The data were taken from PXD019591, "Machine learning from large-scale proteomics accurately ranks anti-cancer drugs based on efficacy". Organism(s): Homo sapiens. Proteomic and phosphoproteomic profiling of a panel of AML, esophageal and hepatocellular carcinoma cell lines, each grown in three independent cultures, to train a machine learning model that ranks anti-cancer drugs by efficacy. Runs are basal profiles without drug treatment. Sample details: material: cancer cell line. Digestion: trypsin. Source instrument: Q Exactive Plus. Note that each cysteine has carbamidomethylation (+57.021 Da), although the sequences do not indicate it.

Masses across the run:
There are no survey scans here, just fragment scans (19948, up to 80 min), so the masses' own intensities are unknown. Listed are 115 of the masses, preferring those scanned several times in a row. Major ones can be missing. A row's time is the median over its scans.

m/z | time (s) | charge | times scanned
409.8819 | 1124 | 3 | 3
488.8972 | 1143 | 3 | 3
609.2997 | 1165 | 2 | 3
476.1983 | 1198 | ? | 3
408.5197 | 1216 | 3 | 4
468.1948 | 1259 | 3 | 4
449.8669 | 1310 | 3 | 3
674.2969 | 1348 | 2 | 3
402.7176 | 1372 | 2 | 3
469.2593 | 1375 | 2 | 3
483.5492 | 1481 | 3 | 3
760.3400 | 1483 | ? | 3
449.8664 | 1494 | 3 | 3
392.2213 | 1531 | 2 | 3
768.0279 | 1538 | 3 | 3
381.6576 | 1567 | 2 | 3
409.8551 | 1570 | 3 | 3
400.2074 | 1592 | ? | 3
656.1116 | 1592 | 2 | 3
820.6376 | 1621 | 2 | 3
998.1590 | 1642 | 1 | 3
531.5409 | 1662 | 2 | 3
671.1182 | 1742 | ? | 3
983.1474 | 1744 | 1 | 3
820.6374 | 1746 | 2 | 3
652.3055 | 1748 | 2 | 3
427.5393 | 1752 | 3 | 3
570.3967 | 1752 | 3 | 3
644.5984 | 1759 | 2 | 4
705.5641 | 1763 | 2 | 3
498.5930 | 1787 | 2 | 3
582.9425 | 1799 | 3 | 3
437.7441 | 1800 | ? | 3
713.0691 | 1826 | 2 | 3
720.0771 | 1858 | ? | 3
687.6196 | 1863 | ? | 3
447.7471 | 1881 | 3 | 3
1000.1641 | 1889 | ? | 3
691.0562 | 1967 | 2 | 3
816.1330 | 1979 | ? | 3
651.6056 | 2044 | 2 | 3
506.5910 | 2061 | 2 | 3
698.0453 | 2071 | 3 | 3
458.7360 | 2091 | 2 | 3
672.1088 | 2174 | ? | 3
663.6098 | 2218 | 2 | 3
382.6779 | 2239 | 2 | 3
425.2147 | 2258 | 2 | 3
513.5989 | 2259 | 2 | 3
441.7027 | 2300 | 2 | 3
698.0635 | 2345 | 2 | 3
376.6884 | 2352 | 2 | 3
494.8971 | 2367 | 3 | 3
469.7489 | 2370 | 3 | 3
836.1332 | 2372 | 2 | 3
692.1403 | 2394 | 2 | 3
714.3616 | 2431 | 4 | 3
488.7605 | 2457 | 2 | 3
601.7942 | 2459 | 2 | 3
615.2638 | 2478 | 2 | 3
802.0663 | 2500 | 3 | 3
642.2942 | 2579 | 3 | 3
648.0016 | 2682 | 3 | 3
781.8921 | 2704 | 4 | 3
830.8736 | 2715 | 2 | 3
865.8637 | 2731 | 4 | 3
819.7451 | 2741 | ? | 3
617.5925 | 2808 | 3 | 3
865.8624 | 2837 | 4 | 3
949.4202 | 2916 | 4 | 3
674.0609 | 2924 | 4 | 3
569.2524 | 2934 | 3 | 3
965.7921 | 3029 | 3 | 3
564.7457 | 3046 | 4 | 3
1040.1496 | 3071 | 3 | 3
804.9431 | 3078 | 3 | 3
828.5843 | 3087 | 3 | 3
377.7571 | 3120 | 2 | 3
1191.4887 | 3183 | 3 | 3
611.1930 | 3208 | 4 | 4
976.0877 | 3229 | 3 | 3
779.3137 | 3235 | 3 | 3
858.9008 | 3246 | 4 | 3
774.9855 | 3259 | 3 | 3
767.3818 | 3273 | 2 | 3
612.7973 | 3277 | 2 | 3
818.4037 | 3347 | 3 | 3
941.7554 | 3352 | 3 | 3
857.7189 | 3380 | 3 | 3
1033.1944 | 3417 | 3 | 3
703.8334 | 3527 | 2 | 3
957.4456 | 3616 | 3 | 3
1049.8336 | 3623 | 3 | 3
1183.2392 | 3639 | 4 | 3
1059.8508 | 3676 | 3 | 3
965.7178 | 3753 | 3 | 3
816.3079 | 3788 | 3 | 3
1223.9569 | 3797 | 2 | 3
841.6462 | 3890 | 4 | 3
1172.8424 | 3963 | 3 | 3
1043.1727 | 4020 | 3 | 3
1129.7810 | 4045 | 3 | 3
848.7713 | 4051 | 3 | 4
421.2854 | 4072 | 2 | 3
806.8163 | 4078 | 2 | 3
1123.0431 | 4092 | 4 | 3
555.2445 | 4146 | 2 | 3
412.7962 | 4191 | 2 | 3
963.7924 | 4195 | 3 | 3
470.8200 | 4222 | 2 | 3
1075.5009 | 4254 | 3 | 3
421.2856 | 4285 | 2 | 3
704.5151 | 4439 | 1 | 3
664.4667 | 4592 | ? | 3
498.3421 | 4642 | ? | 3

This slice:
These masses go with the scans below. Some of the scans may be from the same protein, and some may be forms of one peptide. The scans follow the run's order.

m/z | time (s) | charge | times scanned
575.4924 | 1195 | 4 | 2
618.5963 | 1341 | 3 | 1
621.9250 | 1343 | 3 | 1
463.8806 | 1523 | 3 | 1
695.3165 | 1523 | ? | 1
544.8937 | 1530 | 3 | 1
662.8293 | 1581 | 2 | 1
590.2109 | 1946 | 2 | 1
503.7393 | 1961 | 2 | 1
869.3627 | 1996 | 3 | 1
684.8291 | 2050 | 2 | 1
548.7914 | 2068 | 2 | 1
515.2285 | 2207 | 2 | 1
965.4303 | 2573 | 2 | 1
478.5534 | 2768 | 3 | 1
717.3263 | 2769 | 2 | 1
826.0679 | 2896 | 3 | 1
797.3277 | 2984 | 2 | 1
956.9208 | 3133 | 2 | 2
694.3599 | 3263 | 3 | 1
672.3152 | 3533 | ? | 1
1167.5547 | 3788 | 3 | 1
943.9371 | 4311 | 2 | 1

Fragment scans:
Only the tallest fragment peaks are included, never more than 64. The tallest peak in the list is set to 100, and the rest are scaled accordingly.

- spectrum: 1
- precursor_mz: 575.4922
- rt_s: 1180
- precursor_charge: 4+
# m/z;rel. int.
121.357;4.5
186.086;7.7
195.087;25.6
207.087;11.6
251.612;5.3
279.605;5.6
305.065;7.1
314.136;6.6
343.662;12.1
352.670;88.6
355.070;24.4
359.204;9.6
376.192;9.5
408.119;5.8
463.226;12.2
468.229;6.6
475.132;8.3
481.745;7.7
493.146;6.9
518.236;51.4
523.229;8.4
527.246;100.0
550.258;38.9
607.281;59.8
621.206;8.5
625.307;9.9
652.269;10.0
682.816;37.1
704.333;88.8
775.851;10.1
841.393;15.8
Fragment annotation: 376.192 (y4+) | 463.226 (y5+) | 550.258 (y6+) | 607.281 (y7+) | 704.333 (y8+) | 352.670 (y8++) | 841.393 (y9+) | 518.236 (y11++) | 625.307 (y13++) | 682.816 (y14++) | 305.065 (b2+) | 493.146 (b4+) | 621.206 (b5+) | 343.662 (y8-H2O++) | 207.087 (b2-H3PO4+) | 475.132 (b4-H2O+) | 523.229 (b5-H3PO4+) | 652.269 (b6-H3PO4+) | 186.086 (int(GQ)) | 195.087 (int(HG))
Putative IDs: {"HS(ph)TSQEGQDTIHGHPGSSSGGR": "high"}
Protein: Filaggrin (FLG, P20930), a common contaminant

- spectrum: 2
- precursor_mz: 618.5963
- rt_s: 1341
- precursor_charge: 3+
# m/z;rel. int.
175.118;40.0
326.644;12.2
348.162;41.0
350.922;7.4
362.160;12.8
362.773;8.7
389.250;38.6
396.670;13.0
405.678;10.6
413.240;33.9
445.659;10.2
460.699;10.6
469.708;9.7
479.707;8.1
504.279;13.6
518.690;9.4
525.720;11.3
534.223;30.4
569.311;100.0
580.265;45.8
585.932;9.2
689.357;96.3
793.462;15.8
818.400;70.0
Fragment annotation: 175.118 (y1+) | 389.250 (y3+) | 504.279 (y4+) | 689.357 (y6+) | 818.400 (y7+) | 518.690 (b9++) | 326.644 (b6-H3PO4++) | 362.160 (b7-H3PO4++) | 405.678 (b8-H3PO4++) | 445.659 (b8-H2O++) | 469.708 (b9-H3PO4++) | 534.223 (b10-H3PO4++) | 585.932 (precursor-H3PO4+++)
Putative IDs: {"DSSRHS(ph)ASQEGQDTIR": "very low", "DSS(ph)RHSASQEGQDTIR": "very low", "DS(ph)SRHSASQEGQDTIR": "very low"}
Protein: Filaggrin (FLG, P20930), a common contaminant

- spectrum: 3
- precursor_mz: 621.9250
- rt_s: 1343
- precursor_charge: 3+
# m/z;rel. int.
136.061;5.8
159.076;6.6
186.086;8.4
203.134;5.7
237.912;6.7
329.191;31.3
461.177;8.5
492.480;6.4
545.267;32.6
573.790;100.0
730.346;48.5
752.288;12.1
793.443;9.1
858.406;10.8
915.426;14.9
Fragment annotation: 329.191 (y3+) | 545.267 (y5+) | 730.346 (y7+) | 858.406 (y8+) | 915.426 (y9+) | 752.288 (b8-H3PO4+) | 159.076 (a2+) | 186.086 (int(GQ))
Putative IDs: {"ADS(ph)SGHSQVGQGQSEGPR": "very low", "ADSS(ph)GHSQVGQGQSEGPR": "very low", "ADSSGHS(ph)QVGQGQSEGPR": "very low"}
Protein: Filaggrin (FLG, P20930), a common contaminant

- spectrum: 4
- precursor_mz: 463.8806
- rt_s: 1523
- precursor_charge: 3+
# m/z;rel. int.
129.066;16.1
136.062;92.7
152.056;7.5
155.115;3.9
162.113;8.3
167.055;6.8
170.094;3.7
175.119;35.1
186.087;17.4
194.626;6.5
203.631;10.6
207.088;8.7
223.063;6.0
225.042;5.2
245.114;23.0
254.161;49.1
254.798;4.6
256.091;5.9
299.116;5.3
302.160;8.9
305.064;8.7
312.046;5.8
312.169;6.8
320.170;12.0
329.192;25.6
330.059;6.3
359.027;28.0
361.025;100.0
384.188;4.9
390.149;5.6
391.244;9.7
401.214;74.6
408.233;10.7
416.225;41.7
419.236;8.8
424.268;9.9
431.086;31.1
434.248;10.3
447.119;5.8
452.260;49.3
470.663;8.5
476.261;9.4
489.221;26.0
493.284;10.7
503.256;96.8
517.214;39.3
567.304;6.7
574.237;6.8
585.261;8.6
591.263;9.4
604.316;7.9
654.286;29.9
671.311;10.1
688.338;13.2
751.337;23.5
Fragment annotation: 175.119 (y1+) | 329.192 (y3+) | 416.225 (y4+) | 503.256 (y5+) | 688.338 (y7+) | 305.064 (b2+) | 517.214 (b4+) | 574.237 (b5+) | 254.161 (y2-H2O+) | 312.169 (y3-NH3+) | 671.311 (y7-NH3+) | 207.088 (b2-H3PO4+) | 320.170 (b3-H3PO4+) | 419.236 (b4-H3PO4+) | 476.261 (b5-H3PO4+) | 604.316 (b6-H3PO4+) | 390.149 (a3+) | 489.221 (a4+)
Putative IDs: {"HS(ph)LVGQGQSSGPR": "very high"}
Protein: Filaggrin (FLG, P20930), a common contaminant

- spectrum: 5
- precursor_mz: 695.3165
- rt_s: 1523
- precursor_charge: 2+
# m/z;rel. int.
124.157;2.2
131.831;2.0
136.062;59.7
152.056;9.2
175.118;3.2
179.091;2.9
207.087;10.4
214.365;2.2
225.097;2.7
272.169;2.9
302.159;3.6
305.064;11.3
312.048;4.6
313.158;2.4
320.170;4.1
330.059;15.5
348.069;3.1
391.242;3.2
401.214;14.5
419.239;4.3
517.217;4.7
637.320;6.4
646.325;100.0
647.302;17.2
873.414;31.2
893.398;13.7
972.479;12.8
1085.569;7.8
Same neutral mass as scan 4, in a different charge state and at about the same time. The peaks in common include that scan's b2+, b4+ and y1+.
Fragment annotation: 175.118 (y1+) | 272.169 (y2+) | 873.414 (y9+) | 972.479 (y10+) | 1085.569 (y11+) | 305.064 (b2+) | 517.217 (b4+) | 207.087 (b2-H3PO4+) | 320.170 (b3-H3PO4+) | 419.239 (b4-H3PO4+) | 646.325 (precursor-H3PO4++)
Putative IDs: {"HS(ph)LVGQGQSSGPR": "high"}
Protein: Filaggrin (FLG, P20930), a common contaminant

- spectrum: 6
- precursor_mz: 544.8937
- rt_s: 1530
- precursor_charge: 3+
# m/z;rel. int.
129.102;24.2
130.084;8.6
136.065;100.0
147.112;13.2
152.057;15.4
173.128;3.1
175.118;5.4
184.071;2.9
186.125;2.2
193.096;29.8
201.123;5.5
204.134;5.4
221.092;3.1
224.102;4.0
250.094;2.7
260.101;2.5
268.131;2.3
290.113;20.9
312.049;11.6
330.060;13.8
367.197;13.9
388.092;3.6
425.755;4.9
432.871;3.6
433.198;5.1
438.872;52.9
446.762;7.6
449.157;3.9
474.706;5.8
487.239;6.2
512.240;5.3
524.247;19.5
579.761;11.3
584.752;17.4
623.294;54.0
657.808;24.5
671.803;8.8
Fragment annotation: 147.112 (y1+) | 204.134 (y2+) | 367.197 (y3+) | 524.247 (y8++) | 623.294 (y10++) | 221.092 (b2+) | 388.092 (b3+) | 129.102 (y1-H2O+) | 130.084 (y1-NH3+) | 186.125 (y2-H2O+) | 657.808 (y11-H3PO4++) | 290.113 (b3-H3PO4+) | 584.752 (b10-H3PO4++) | 193.096 (a2+) | 512.240 (precursor-H3PO4+++)
Putative IDs: {"GYS(ph)PTHREEEYGK": "very high"}
Protein: Filaggrin (FLG, P20930), a common contaminant

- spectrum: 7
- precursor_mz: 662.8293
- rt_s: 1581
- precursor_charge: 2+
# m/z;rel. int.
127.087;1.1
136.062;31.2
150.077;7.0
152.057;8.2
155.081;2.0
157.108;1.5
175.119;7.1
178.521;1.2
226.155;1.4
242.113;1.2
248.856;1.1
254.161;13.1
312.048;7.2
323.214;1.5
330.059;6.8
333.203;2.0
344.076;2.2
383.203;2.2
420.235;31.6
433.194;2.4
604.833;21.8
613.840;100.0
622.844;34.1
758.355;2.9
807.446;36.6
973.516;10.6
Fragment annotation: 175.119 (y1+) | 807.446 (y9+) | 254.161 (b2+) | 157.108 (y1-H2O+) | 383.203 (y4-NH3+) | 973.516 (y11-H3PO4+) | 333.203 (b3-H2O+) | 420.235 (b4-H3PO4+) | 323.214 (a3+) | 613.840 (precursor-H3PO4++) | 127.087 (int(PG-CO)) | 155.081 (int(PG))
Putative IDs: {"RPPS(ph)PAPAAPGAR": "moderate"}
Protein: Threonylcarbamoyl-AMP synthase (YRDC, Q86U90), if the peptide is right

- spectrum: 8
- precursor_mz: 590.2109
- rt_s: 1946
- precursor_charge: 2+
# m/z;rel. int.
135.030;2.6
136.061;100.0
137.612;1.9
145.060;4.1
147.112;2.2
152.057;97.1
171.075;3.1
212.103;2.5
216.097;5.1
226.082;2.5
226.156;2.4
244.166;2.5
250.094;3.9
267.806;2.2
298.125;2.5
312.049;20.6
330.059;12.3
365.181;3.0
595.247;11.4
Fragment annotation: 147.112 (y1+) | 244.166 (y2+) | 595.247 (y5+) | 298.125 (y5++) | 145.060 (b2+) | 216.097 (b3+) | 226.156 (y2-H2O+)
Putative IDs: {"SGAAS(ph)MPSS(ph)PK": "moderate", "SGAAS(ph)MPS(ph)SPK": "very low"}
Protein: Pleckstrin homology-like domain family B member 2 (PHLDB2, Q86SQ0)

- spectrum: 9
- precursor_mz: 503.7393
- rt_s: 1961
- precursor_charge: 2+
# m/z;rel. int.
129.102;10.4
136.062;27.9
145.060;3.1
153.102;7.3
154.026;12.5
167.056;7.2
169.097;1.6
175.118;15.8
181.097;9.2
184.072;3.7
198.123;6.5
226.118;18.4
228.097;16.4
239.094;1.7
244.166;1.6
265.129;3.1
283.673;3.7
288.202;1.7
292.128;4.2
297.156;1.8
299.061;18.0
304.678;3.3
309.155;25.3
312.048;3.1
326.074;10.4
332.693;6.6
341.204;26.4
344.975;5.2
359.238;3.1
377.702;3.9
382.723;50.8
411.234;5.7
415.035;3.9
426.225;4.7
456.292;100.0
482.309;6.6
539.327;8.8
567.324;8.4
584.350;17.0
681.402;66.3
Fragment annotation: 175.118 (y1+) | 288.202 (y2+) | 359.238 (y3+) | 456.292 (y4+) | 584.350 (y5+) | 681.402 (y6+) | 341.204 (y6++) | 145.060 (b2+) | 326.074 (b3+) | 567.324 (y5-NH3+) | 332.693 (y6-NH3++) | 382.723 (y7-H3PO4++) | 411.234 (y8-H3PO4++) | 228.097 (b3-H3PO4+) | 169.097 (int(PA)) | 198.123 (int(PQ-CO)) | 226.118 (int(PQ)) | 297.156 (int(QPA))
Putative IDs: {"SGT(ph)PQPALR": "very high"}
Protein: Pleckstrin homology-like domain family B member 2 (PHLDB2, Q86SQ0)

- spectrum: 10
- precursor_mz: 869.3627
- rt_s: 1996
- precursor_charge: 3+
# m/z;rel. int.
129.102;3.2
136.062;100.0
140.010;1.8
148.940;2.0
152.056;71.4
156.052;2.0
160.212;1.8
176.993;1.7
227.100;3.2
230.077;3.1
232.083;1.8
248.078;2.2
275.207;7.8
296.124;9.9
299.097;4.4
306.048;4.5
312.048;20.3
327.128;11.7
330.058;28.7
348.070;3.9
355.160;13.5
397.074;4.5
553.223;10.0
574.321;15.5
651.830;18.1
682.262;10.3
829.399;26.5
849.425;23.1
Fragment annotation: 275.207 (y2+) | 574.321 (y5+) | 849.425 (y8+) | 651.830 (y12++) | 829.399 (y15++) | 230.077 (b2+) | 397.074 (b3+) | 129.102 (y1-H2O+) | 299.097 (b3-H3PO4+) | 327.128 (int(PND)) | 355.160 (int(EPQ)) | 553.223 (int(PEPND))
Putative IDs: {"DNS(ph)PEPNDPEEPQEVSSTPSDKK": "high"}
Protein: Sp110 nuclear body protein (SP110, Q9HB58)

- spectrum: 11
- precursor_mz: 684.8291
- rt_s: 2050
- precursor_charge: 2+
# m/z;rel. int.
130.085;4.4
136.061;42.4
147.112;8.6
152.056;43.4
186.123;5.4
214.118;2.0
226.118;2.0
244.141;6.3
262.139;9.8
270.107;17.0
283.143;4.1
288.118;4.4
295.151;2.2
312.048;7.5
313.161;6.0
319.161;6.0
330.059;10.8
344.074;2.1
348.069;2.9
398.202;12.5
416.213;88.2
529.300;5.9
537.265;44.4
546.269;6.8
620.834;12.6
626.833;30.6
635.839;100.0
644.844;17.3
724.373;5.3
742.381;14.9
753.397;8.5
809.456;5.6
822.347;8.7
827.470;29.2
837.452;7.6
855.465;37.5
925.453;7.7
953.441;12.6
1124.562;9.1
Fragment annotation: 147.112 (y1+) | 262.139 (y2+) | 319.161 (y3+) | 416.213 (y4+) | 529.300 (y5+) | 244.141 (b2+) | 953.441 (b8+) | 130.085 (y1-NH3+) | 398.202 (y4-H2O+) | 313.161 (b3-H3PO4+) | 742.381 (b7-H3PO4+) | 822.347 (b7-H2O+) | 855.465 (b8-H3PO4+) | 1124.562 (b11-H3PO4+) | 925.453 (a8+) | 635.839 (precursor-H3PO4++) | 270.107 (int(PGD))
Putative IDs: {"RSS(ph)TLSQLPGDK": "moderate", "RSST(ph)LSQLPGDK": "very low", "RS(ph)STLSQLPGDK": "very low", "RSSTLS(ph)QLPGDK": "very low"}
Protein: C-Jun-amino-terminal kinase-interacting protein 4 (SPAG9, O60271)

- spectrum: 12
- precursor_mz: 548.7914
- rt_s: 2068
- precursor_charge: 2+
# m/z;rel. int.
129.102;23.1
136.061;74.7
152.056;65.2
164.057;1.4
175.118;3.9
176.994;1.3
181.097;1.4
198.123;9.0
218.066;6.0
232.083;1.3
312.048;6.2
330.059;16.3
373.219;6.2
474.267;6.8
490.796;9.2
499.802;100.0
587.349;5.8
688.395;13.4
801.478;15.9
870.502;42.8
Fragment annotation: 175.118 (y1+) | 373.219 (y3+) | 474.267 (y4+) | 587.349 (y5+) | 688.395 (y6+) | 801.478 (y7+) | 870.502 (y8-H3PO4+) | 198.123 (b2-H3PO4+) | 499.802 (precursor-H3PO4++)
Putative IDs: {"KS(ph)LTLTPTR": "very high"}
Protein: Girdin (CCDC88A, Q3V6T2)

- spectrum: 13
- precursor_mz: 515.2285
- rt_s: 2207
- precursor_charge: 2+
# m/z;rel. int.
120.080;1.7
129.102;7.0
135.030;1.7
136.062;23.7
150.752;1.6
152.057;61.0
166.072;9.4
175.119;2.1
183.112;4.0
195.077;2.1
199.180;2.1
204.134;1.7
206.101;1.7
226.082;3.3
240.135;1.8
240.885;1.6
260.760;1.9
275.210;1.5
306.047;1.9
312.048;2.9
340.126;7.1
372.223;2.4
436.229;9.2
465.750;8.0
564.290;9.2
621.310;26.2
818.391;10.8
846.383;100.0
Fragment annotation: 175.119 (y1+) | 436.229 (y4+) | 564.290 (y6+) | 621.310 (y7+) | 818.391 (y10-H3PO4+) | 183.112 (b2-H3PO4+) | 240.135 (b3-H3PO4+) | 120.080 (imm F)
Putative IDs: {"LS(ph)GAGGAGGFR": "very high"}
Protein: Alpha-internexin (INA, Q16352)

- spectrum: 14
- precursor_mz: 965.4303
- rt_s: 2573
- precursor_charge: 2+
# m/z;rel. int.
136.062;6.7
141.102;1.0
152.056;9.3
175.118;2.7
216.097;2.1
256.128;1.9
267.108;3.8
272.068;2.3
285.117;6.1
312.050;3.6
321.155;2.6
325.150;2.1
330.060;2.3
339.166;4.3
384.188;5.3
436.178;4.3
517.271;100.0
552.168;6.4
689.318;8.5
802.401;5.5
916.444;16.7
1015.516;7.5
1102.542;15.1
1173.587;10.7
Fragment annotation: 175.118 (y1+) | 517.271 (y5+) | 689.318 (y7+) | 802.401 (y8+) | 916.444 (y9+) | 1015.516 (y10+) | 1102.542 (y11+) | 1173.587 (y12+) | 216.097 (b2+) | 285.117 (b3-H3PO4+) | 384.188 (b4-H3PO4+) | 552.168 (b5-NH3+)
Putative IDs: {"QSS(ph)VSSTASVNLGDPGSTR": "moderate", "QSSVS(ph)STASVNLGDPGSTR": "very low", "QSSVSS(ph)TASVNLGDPGSTR": "very low"}
Protein: Erbin (ERBIN, Q96RT1)

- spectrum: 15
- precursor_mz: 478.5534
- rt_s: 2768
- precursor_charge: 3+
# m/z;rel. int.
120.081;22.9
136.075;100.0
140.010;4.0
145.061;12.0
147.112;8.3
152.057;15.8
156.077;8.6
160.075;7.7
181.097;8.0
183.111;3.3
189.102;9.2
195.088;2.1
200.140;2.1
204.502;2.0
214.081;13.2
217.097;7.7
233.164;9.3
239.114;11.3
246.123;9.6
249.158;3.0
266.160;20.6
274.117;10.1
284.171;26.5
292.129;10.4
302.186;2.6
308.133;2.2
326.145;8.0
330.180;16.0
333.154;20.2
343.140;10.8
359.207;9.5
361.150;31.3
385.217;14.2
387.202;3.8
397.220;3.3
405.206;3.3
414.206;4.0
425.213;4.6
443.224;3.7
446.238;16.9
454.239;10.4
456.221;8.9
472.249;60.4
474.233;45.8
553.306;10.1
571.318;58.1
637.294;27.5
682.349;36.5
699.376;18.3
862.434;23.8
Fragment annotation: 147.112 (y1+) | 284.171 (y2+) | 385.217 (y3+) | 472.249 (y4+) | 571.318 (y5+) | 699.376 (y6+) | 862.434 (y7+) | 145.061 (b2+) | 266.160 (y2-H2O+) | 454.239 (y4-H2O+) | 553.306 (y5-H2O+) | 682.349 (y6-NH3+) | 214.081 (b3-H3PO4+) | 361.150 (b4-H3PO4+) | 474.233 (b5-H3PO4+) | 637.294 (b6-H3PO4+) | 239.114 (int(TH)) | 292.129 (int(YQ)) | 308.133 (int(STH-H2O)) | 326.145 (int(STH)) | 425.213 (int(VSTH)) | 120.081 (imm F) | 136.075 (imm Y)
Putative IDs: {"SGS(ph)FLYQVSTHK": "high", "S(ph)GSFLYQVSTHK": "very low"}
Protein: Filaggrin (FLG, P20930), a common contaminant

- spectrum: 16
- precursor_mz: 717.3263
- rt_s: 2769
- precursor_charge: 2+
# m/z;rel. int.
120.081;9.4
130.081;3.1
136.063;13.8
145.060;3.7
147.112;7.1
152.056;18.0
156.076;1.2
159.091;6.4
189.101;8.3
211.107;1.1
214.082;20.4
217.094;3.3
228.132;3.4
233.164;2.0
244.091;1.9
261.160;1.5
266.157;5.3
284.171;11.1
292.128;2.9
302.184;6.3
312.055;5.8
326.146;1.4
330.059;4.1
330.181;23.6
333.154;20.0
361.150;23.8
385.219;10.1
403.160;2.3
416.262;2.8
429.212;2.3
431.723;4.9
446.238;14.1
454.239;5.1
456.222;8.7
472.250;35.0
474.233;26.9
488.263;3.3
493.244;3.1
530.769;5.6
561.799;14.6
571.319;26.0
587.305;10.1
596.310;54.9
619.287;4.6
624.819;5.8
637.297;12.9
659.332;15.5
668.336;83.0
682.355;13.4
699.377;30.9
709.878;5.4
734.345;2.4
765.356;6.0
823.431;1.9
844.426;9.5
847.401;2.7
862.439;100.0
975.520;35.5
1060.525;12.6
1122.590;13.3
The same neutral mass as scan 15, at another charge and at about the same time. The peaks in common include that scan's b2+, y1+, y2+, y3+, y4+, y5+, y6+ and y7+.
Fragment annotation: 147.112 (y1+) | 284.171 (y2+) | 385.219 (y3+) | 472.250 (y4+) | 571.319 (y5+) | 699.377 (y6+) | 862.439 (y7+) | 431.723 (y7++) | 975.520 (y8+) | 488.263 (y8++) | 1122.590 (y9+) | 561.799 (y9++) | 145.060 (b2+) | 312.055 (b3+) | 454.239 (y4-H2O+) | 682.355 (y6-NH3+) | 844.426 (y7-H2O+) | 596.310 (y10-H3PO4++) | 624.819 (y11-H3PO4++) | 214.082 (b3-H3PO4+) | 361.150 (b4-H3PO4+) | 474.233 (b5-H3PO4+) | 637.297 (b6-H3PO4+) | 765.356 (b7-H3PO4+) | 668.336 (precursor-H3PO4++) | 228.132 (int(QV)) | 233.164 (int(FL-CO)) | 261.160 (int(FL)) | 292.128 (int(YQ)) | 326.146 (int(STH)) | 120.081 (imm F)
Putative IDs: {"SGS(ph)FLYQVSTHK": "very high"}
Protein: Filaggrin (FLG, P20930), a common contaminant

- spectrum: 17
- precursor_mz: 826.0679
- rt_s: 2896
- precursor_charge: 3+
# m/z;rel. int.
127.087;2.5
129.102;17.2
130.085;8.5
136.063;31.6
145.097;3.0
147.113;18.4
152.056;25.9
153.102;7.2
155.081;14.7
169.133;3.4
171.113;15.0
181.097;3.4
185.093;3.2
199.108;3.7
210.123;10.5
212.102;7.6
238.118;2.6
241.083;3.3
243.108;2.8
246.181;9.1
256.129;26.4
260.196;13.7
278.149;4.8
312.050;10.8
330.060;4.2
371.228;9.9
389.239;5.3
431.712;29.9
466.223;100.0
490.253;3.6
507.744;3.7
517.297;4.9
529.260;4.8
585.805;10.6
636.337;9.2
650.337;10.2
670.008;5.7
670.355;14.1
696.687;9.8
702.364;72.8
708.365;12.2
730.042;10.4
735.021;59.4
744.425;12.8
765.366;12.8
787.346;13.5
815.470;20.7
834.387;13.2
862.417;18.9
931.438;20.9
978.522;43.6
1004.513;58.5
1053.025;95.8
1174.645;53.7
Fragment annotation: 147.113 (y1+) | 260.196 (y2+) | 389.239 (y3+) | 517.297 (y4+) | 744.425 (y6+) | 978.522 (y8+) | 1174.645 (y10+) | 735.021 (y19+++) | 129.102 (y1-H2O+) | 130.085 (y1-NH3+) | 371.228 (y3-H2O+) | 1004.513 (y18-H3PO4++) | 155.081 (b2-H2O+) | 256.129 (b3-H2O+) | 145.097 (a2+) | 650.337 (int(PPNQGR))
Putative IDs: {"ATTPPNQGRPDS(ph)PVYANLQELK": "high"}
Protein: Rho GTPase-activating protein 12 (ARHGAP12, Q8IWW6)

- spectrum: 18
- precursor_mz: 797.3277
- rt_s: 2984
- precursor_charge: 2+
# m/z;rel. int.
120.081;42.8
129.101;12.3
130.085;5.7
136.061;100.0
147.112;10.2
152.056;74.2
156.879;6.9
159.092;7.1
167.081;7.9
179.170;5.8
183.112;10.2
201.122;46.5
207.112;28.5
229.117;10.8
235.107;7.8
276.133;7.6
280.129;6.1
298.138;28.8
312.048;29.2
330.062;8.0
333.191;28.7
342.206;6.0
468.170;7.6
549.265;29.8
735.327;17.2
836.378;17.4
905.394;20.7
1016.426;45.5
Fragment annotation: 147.112 (y1+) | 333.191 (y2+) | 549.265 (y4+) | 735.327 (y6+) | 836.378 (y7+) | 229.117 (b2+) | 129.101 (y1-H2O+) | 130.085 (y1-NH3+) | 905.394 (y8-H3PO4+) | 298.138 (b3-H2O+) | 201.122 (a2+) | 207.112 (int(SF-CO)) | 235.107 (int(SF)) | 276.133 (int(FQ)) | 120.081 (imm F) | 159.092 (imm W)
Putative IDs: {"EVSFQS(ph)TGESEWK": "high", "EVS(ph)FQSTGESEWK": "very low"}
Protein: Complement component 1 Q subcomponent-binding protein, mitochondrial (C1QBP, Q07021)

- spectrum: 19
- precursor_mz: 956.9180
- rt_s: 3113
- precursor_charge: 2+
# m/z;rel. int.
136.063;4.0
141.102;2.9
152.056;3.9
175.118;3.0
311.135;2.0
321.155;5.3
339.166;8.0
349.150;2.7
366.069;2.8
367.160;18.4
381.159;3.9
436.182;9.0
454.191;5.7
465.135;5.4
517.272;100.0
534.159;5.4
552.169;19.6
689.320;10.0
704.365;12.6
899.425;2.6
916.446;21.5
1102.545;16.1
Fragment annotation: 175.118 (y1+) | 517.272 (y5+) | 689.320 (y7+) | 916.446 (y9+) | 1102.545 (y11+) | 366.069 (b3+) | 465.135 (b4+) | 552.169 (b5+) | 367.160 (b4-H3PO4+) | 454.191 (b5-H3PO4+) | 534.159 (b5-H2O+)
Putative IDs: {"(pyro)-QS(ph)SVSSTASVNLGDPGSTR": "low", "(pyro)-QSS(ph)VSSTASVNLGDPGSTR": "very low"}
Protein: Erbin (ERBIN, Q96RT1)

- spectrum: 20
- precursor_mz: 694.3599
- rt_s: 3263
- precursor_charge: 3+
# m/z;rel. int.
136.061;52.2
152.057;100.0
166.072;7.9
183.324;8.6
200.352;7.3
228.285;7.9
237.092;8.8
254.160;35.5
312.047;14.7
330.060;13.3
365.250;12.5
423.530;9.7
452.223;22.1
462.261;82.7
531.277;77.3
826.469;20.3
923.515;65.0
Fragment annotation: 531.277 (y5+) | 826.469 (y8+) | 923.515 (y9+) | 462.261 (y9++) | 254.160 (b2+) | 452.223 (b4-H3PO4+)
Putative IDs: {"RPES(ph)PPSILTPPVVPTADK": "moderate", "RPESPPS(ph)ILTPPVVPTADK": "very low"}
Protein: Protein AF-17 (MLLT6, P55198)

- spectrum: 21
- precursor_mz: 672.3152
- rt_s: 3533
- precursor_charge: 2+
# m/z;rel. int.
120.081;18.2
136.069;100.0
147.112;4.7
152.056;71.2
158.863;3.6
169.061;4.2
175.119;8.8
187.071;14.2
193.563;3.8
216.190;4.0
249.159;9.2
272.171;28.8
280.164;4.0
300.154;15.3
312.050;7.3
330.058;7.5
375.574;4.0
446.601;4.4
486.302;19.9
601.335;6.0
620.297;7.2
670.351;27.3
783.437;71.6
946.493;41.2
Fragment annotation: 175.119 (y1+) | 272.171 (y2+) | 486.302 (y4+) | 601.335 (y5+) | 187.071 (b2+) | 300.154 (b3+) | 670.351 (y6-H3PO4+) | 783.437 (y7-H3PO4+) | 946.493 (y8-H3PO4+) | 169.061 (b2-H2O+)
Putative IDs: {"EGLYLS(ph)DTLPR": "very high"}
Protein: Pleckstrin homology-like domain family B member 2 (PHLDB2, Q86SQ0)

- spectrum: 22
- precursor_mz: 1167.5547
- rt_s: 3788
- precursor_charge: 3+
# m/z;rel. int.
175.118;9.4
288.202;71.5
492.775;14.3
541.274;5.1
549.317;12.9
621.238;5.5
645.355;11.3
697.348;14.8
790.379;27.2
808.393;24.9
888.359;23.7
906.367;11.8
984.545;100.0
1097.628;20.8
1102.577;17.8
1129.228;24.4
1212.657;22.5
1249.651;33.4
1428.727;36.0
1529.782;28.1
Fragment annotation: 175.118 (y1+) | 288.202 (y2+) | 645.355 (y5+) | 984.545 (y8+) | 492.775 (y8++) | 1097.628 (y9+) | 549.317 (y9++) | 1212.657 (y10+) | 1428.727 (y12+) | 1529.782 (y13+) | 541.274 (b5-H3PO4+) | 621.238 (b5-H2O+) | 906.367 (b8-H3PO4+) | 697.348 (int(PNKIED))
Putative IDs: {"EVS(ph)SRPST(ph)PGLSVVSGISATSEDIPNKIEDLR": "very low", "EVSS(ph)RPST(ph)PGLSVVSGISATSEDIPNKIEDLR": "very low", "EVSSRPS(ph)T(ph)PGLSVVSGISATSEDIPNKIEDLR": "very low", "EVS(ph)SRPS(ph)TPGLSVVSGISATSEDIPNKIEDLR": "very low"}
Protein: GTPase-activating protein and VPS9 domain-containing protein 1 (GAPVD1, Q14C86), if the peptide is right

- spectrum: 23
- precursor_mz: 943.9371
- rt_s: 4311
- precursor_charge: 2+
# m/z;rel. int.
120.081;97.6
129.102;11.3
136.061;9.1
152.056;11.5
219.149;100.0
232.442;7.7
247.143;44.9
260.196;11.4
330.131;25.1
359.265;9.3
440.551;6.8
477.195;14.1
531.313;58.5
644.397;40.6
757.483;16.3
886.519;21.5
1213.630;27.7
Fragment annotation: 260.196 (y2+) | 359.265 (y3+) | 531.313 (y5+) | 644.397 (y6+) | 757.483 (y7+) | 886.519 (y8+) | 247.143 (b2+) | 477.195 (b4+) | 129.102 (y1-H2O+) | 1213.630 (y11-H3PO4+) | 219.149 (a2+) | 330.131 (int(VDD)) | 120.081 (imm F)
Putative IDs: {"FVDDVS(ph)EEELLGDVLK": "very high"}
Protein: Eukaryotic translation initiation factor 3 subunit B (EIF3B, P55884)

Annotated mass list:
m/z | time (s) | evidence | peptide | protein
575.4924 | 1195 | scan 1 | HS(ph)TSQEGQDTIHGHPGSSSGGR | FLG, a contaminant
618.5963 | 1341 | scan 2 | DSSRHS(ph)ASQEGQDTIR (site uncertain) | FLG, a contaminant
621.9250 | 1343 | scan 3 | ADS(ph)SGHSQVGQGQSEGPR (site uncertain) | FLG, a contaminant
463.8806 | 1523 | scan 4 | HS(ph)LVGQGQSSGPR | FLG, a contaminant
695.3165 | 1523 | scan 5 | HS(ph)LVGQGQSSGPR | FLG, a contaminant
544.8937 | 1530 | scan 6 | GYS(ph)PTHREEEYGK | FLG, a contaminant
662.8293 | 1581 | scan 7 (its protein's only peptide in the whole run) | RPPS(ph)PAPAAPGAR (uncertain) | YRDC, if the peptide is right (rests on one peptide)
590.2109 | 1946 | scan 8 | SGAAS(ph)MPSS(ph)PK (site uncertain) | PHLDB2
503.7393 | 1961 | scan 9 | SGT(ph)PQPALR | PHLDB2
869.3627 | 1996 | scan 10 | DNS(ph)PEPNDPEEPQEVSSTPSDKK | SP110
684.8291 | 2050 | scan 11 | RSS(ph)TLSQLPGDK (site uncertain) | SPAG9
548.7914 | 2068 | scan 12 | KS(ph)LTLTPTR | CCDC88A
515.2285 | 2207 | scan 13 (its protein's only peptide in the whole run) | LS(ph)GAGGAGGFR | INA (rests on one peptide)
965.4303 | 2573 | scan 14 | QSS(ph)VSSTASVNLGDPGSTR (site uncertain) | ERBIN
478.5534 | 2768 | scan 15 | SGS(ph)FLYQVSTHK (site uncertain) | FLG, a contaminant
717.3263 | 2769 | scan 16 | SGS(ph)FLYQVSTHK | FLG, a contaminant
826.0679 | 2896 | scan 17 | ATTPPNQGRPDS(ph)PVYANLQELK | ARHGAP12
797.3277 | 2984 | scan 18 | EVSFQS(ph)TGESEWK (site uncertain) | C1QBP
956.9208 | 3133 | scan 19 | (pyro)-QS(ph)SVSSTASVNLGDPGSTR (site uncertain) | ERBIN
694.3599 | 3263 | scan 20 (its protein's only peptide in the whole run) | RPES(ph)PPSILTPPVVPTADK (site uncertain) | MLLT6 (rests on one peptide)
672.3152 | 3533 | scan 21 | EGLYLS(ph)DTLPR | PHLDB2
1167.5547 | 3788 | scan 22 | EVS(ph)SRPST(ph)PGLSVVSGISATSEDIPNKIEDLR (only a guess) | GAPVD1, if the peptide is right
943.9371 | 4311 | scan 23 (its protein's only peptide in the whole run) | FVDDVS(ph)EEELLGDVLK | EIF3B (rests on one peptide)

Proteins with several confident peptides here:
- Scans 1, 2, 3, 4, 5, 6, 15 and 16: 6 peptides of Filaggrin (FLG, P20930), a common contaminant. These scans cover residues 163-175, 502-517, 790-801, 2222-2234, 2452-2473 and 2541-2558 of its 4061 residues.
- Scans 8, 9 and 21: 3 peptides of Pleckstrin homology-like domain family B member 2 (PHLDB2, Q86SQ0). These scans cover residues 196-206, 402-410 and 891-901 of its 1253 residues.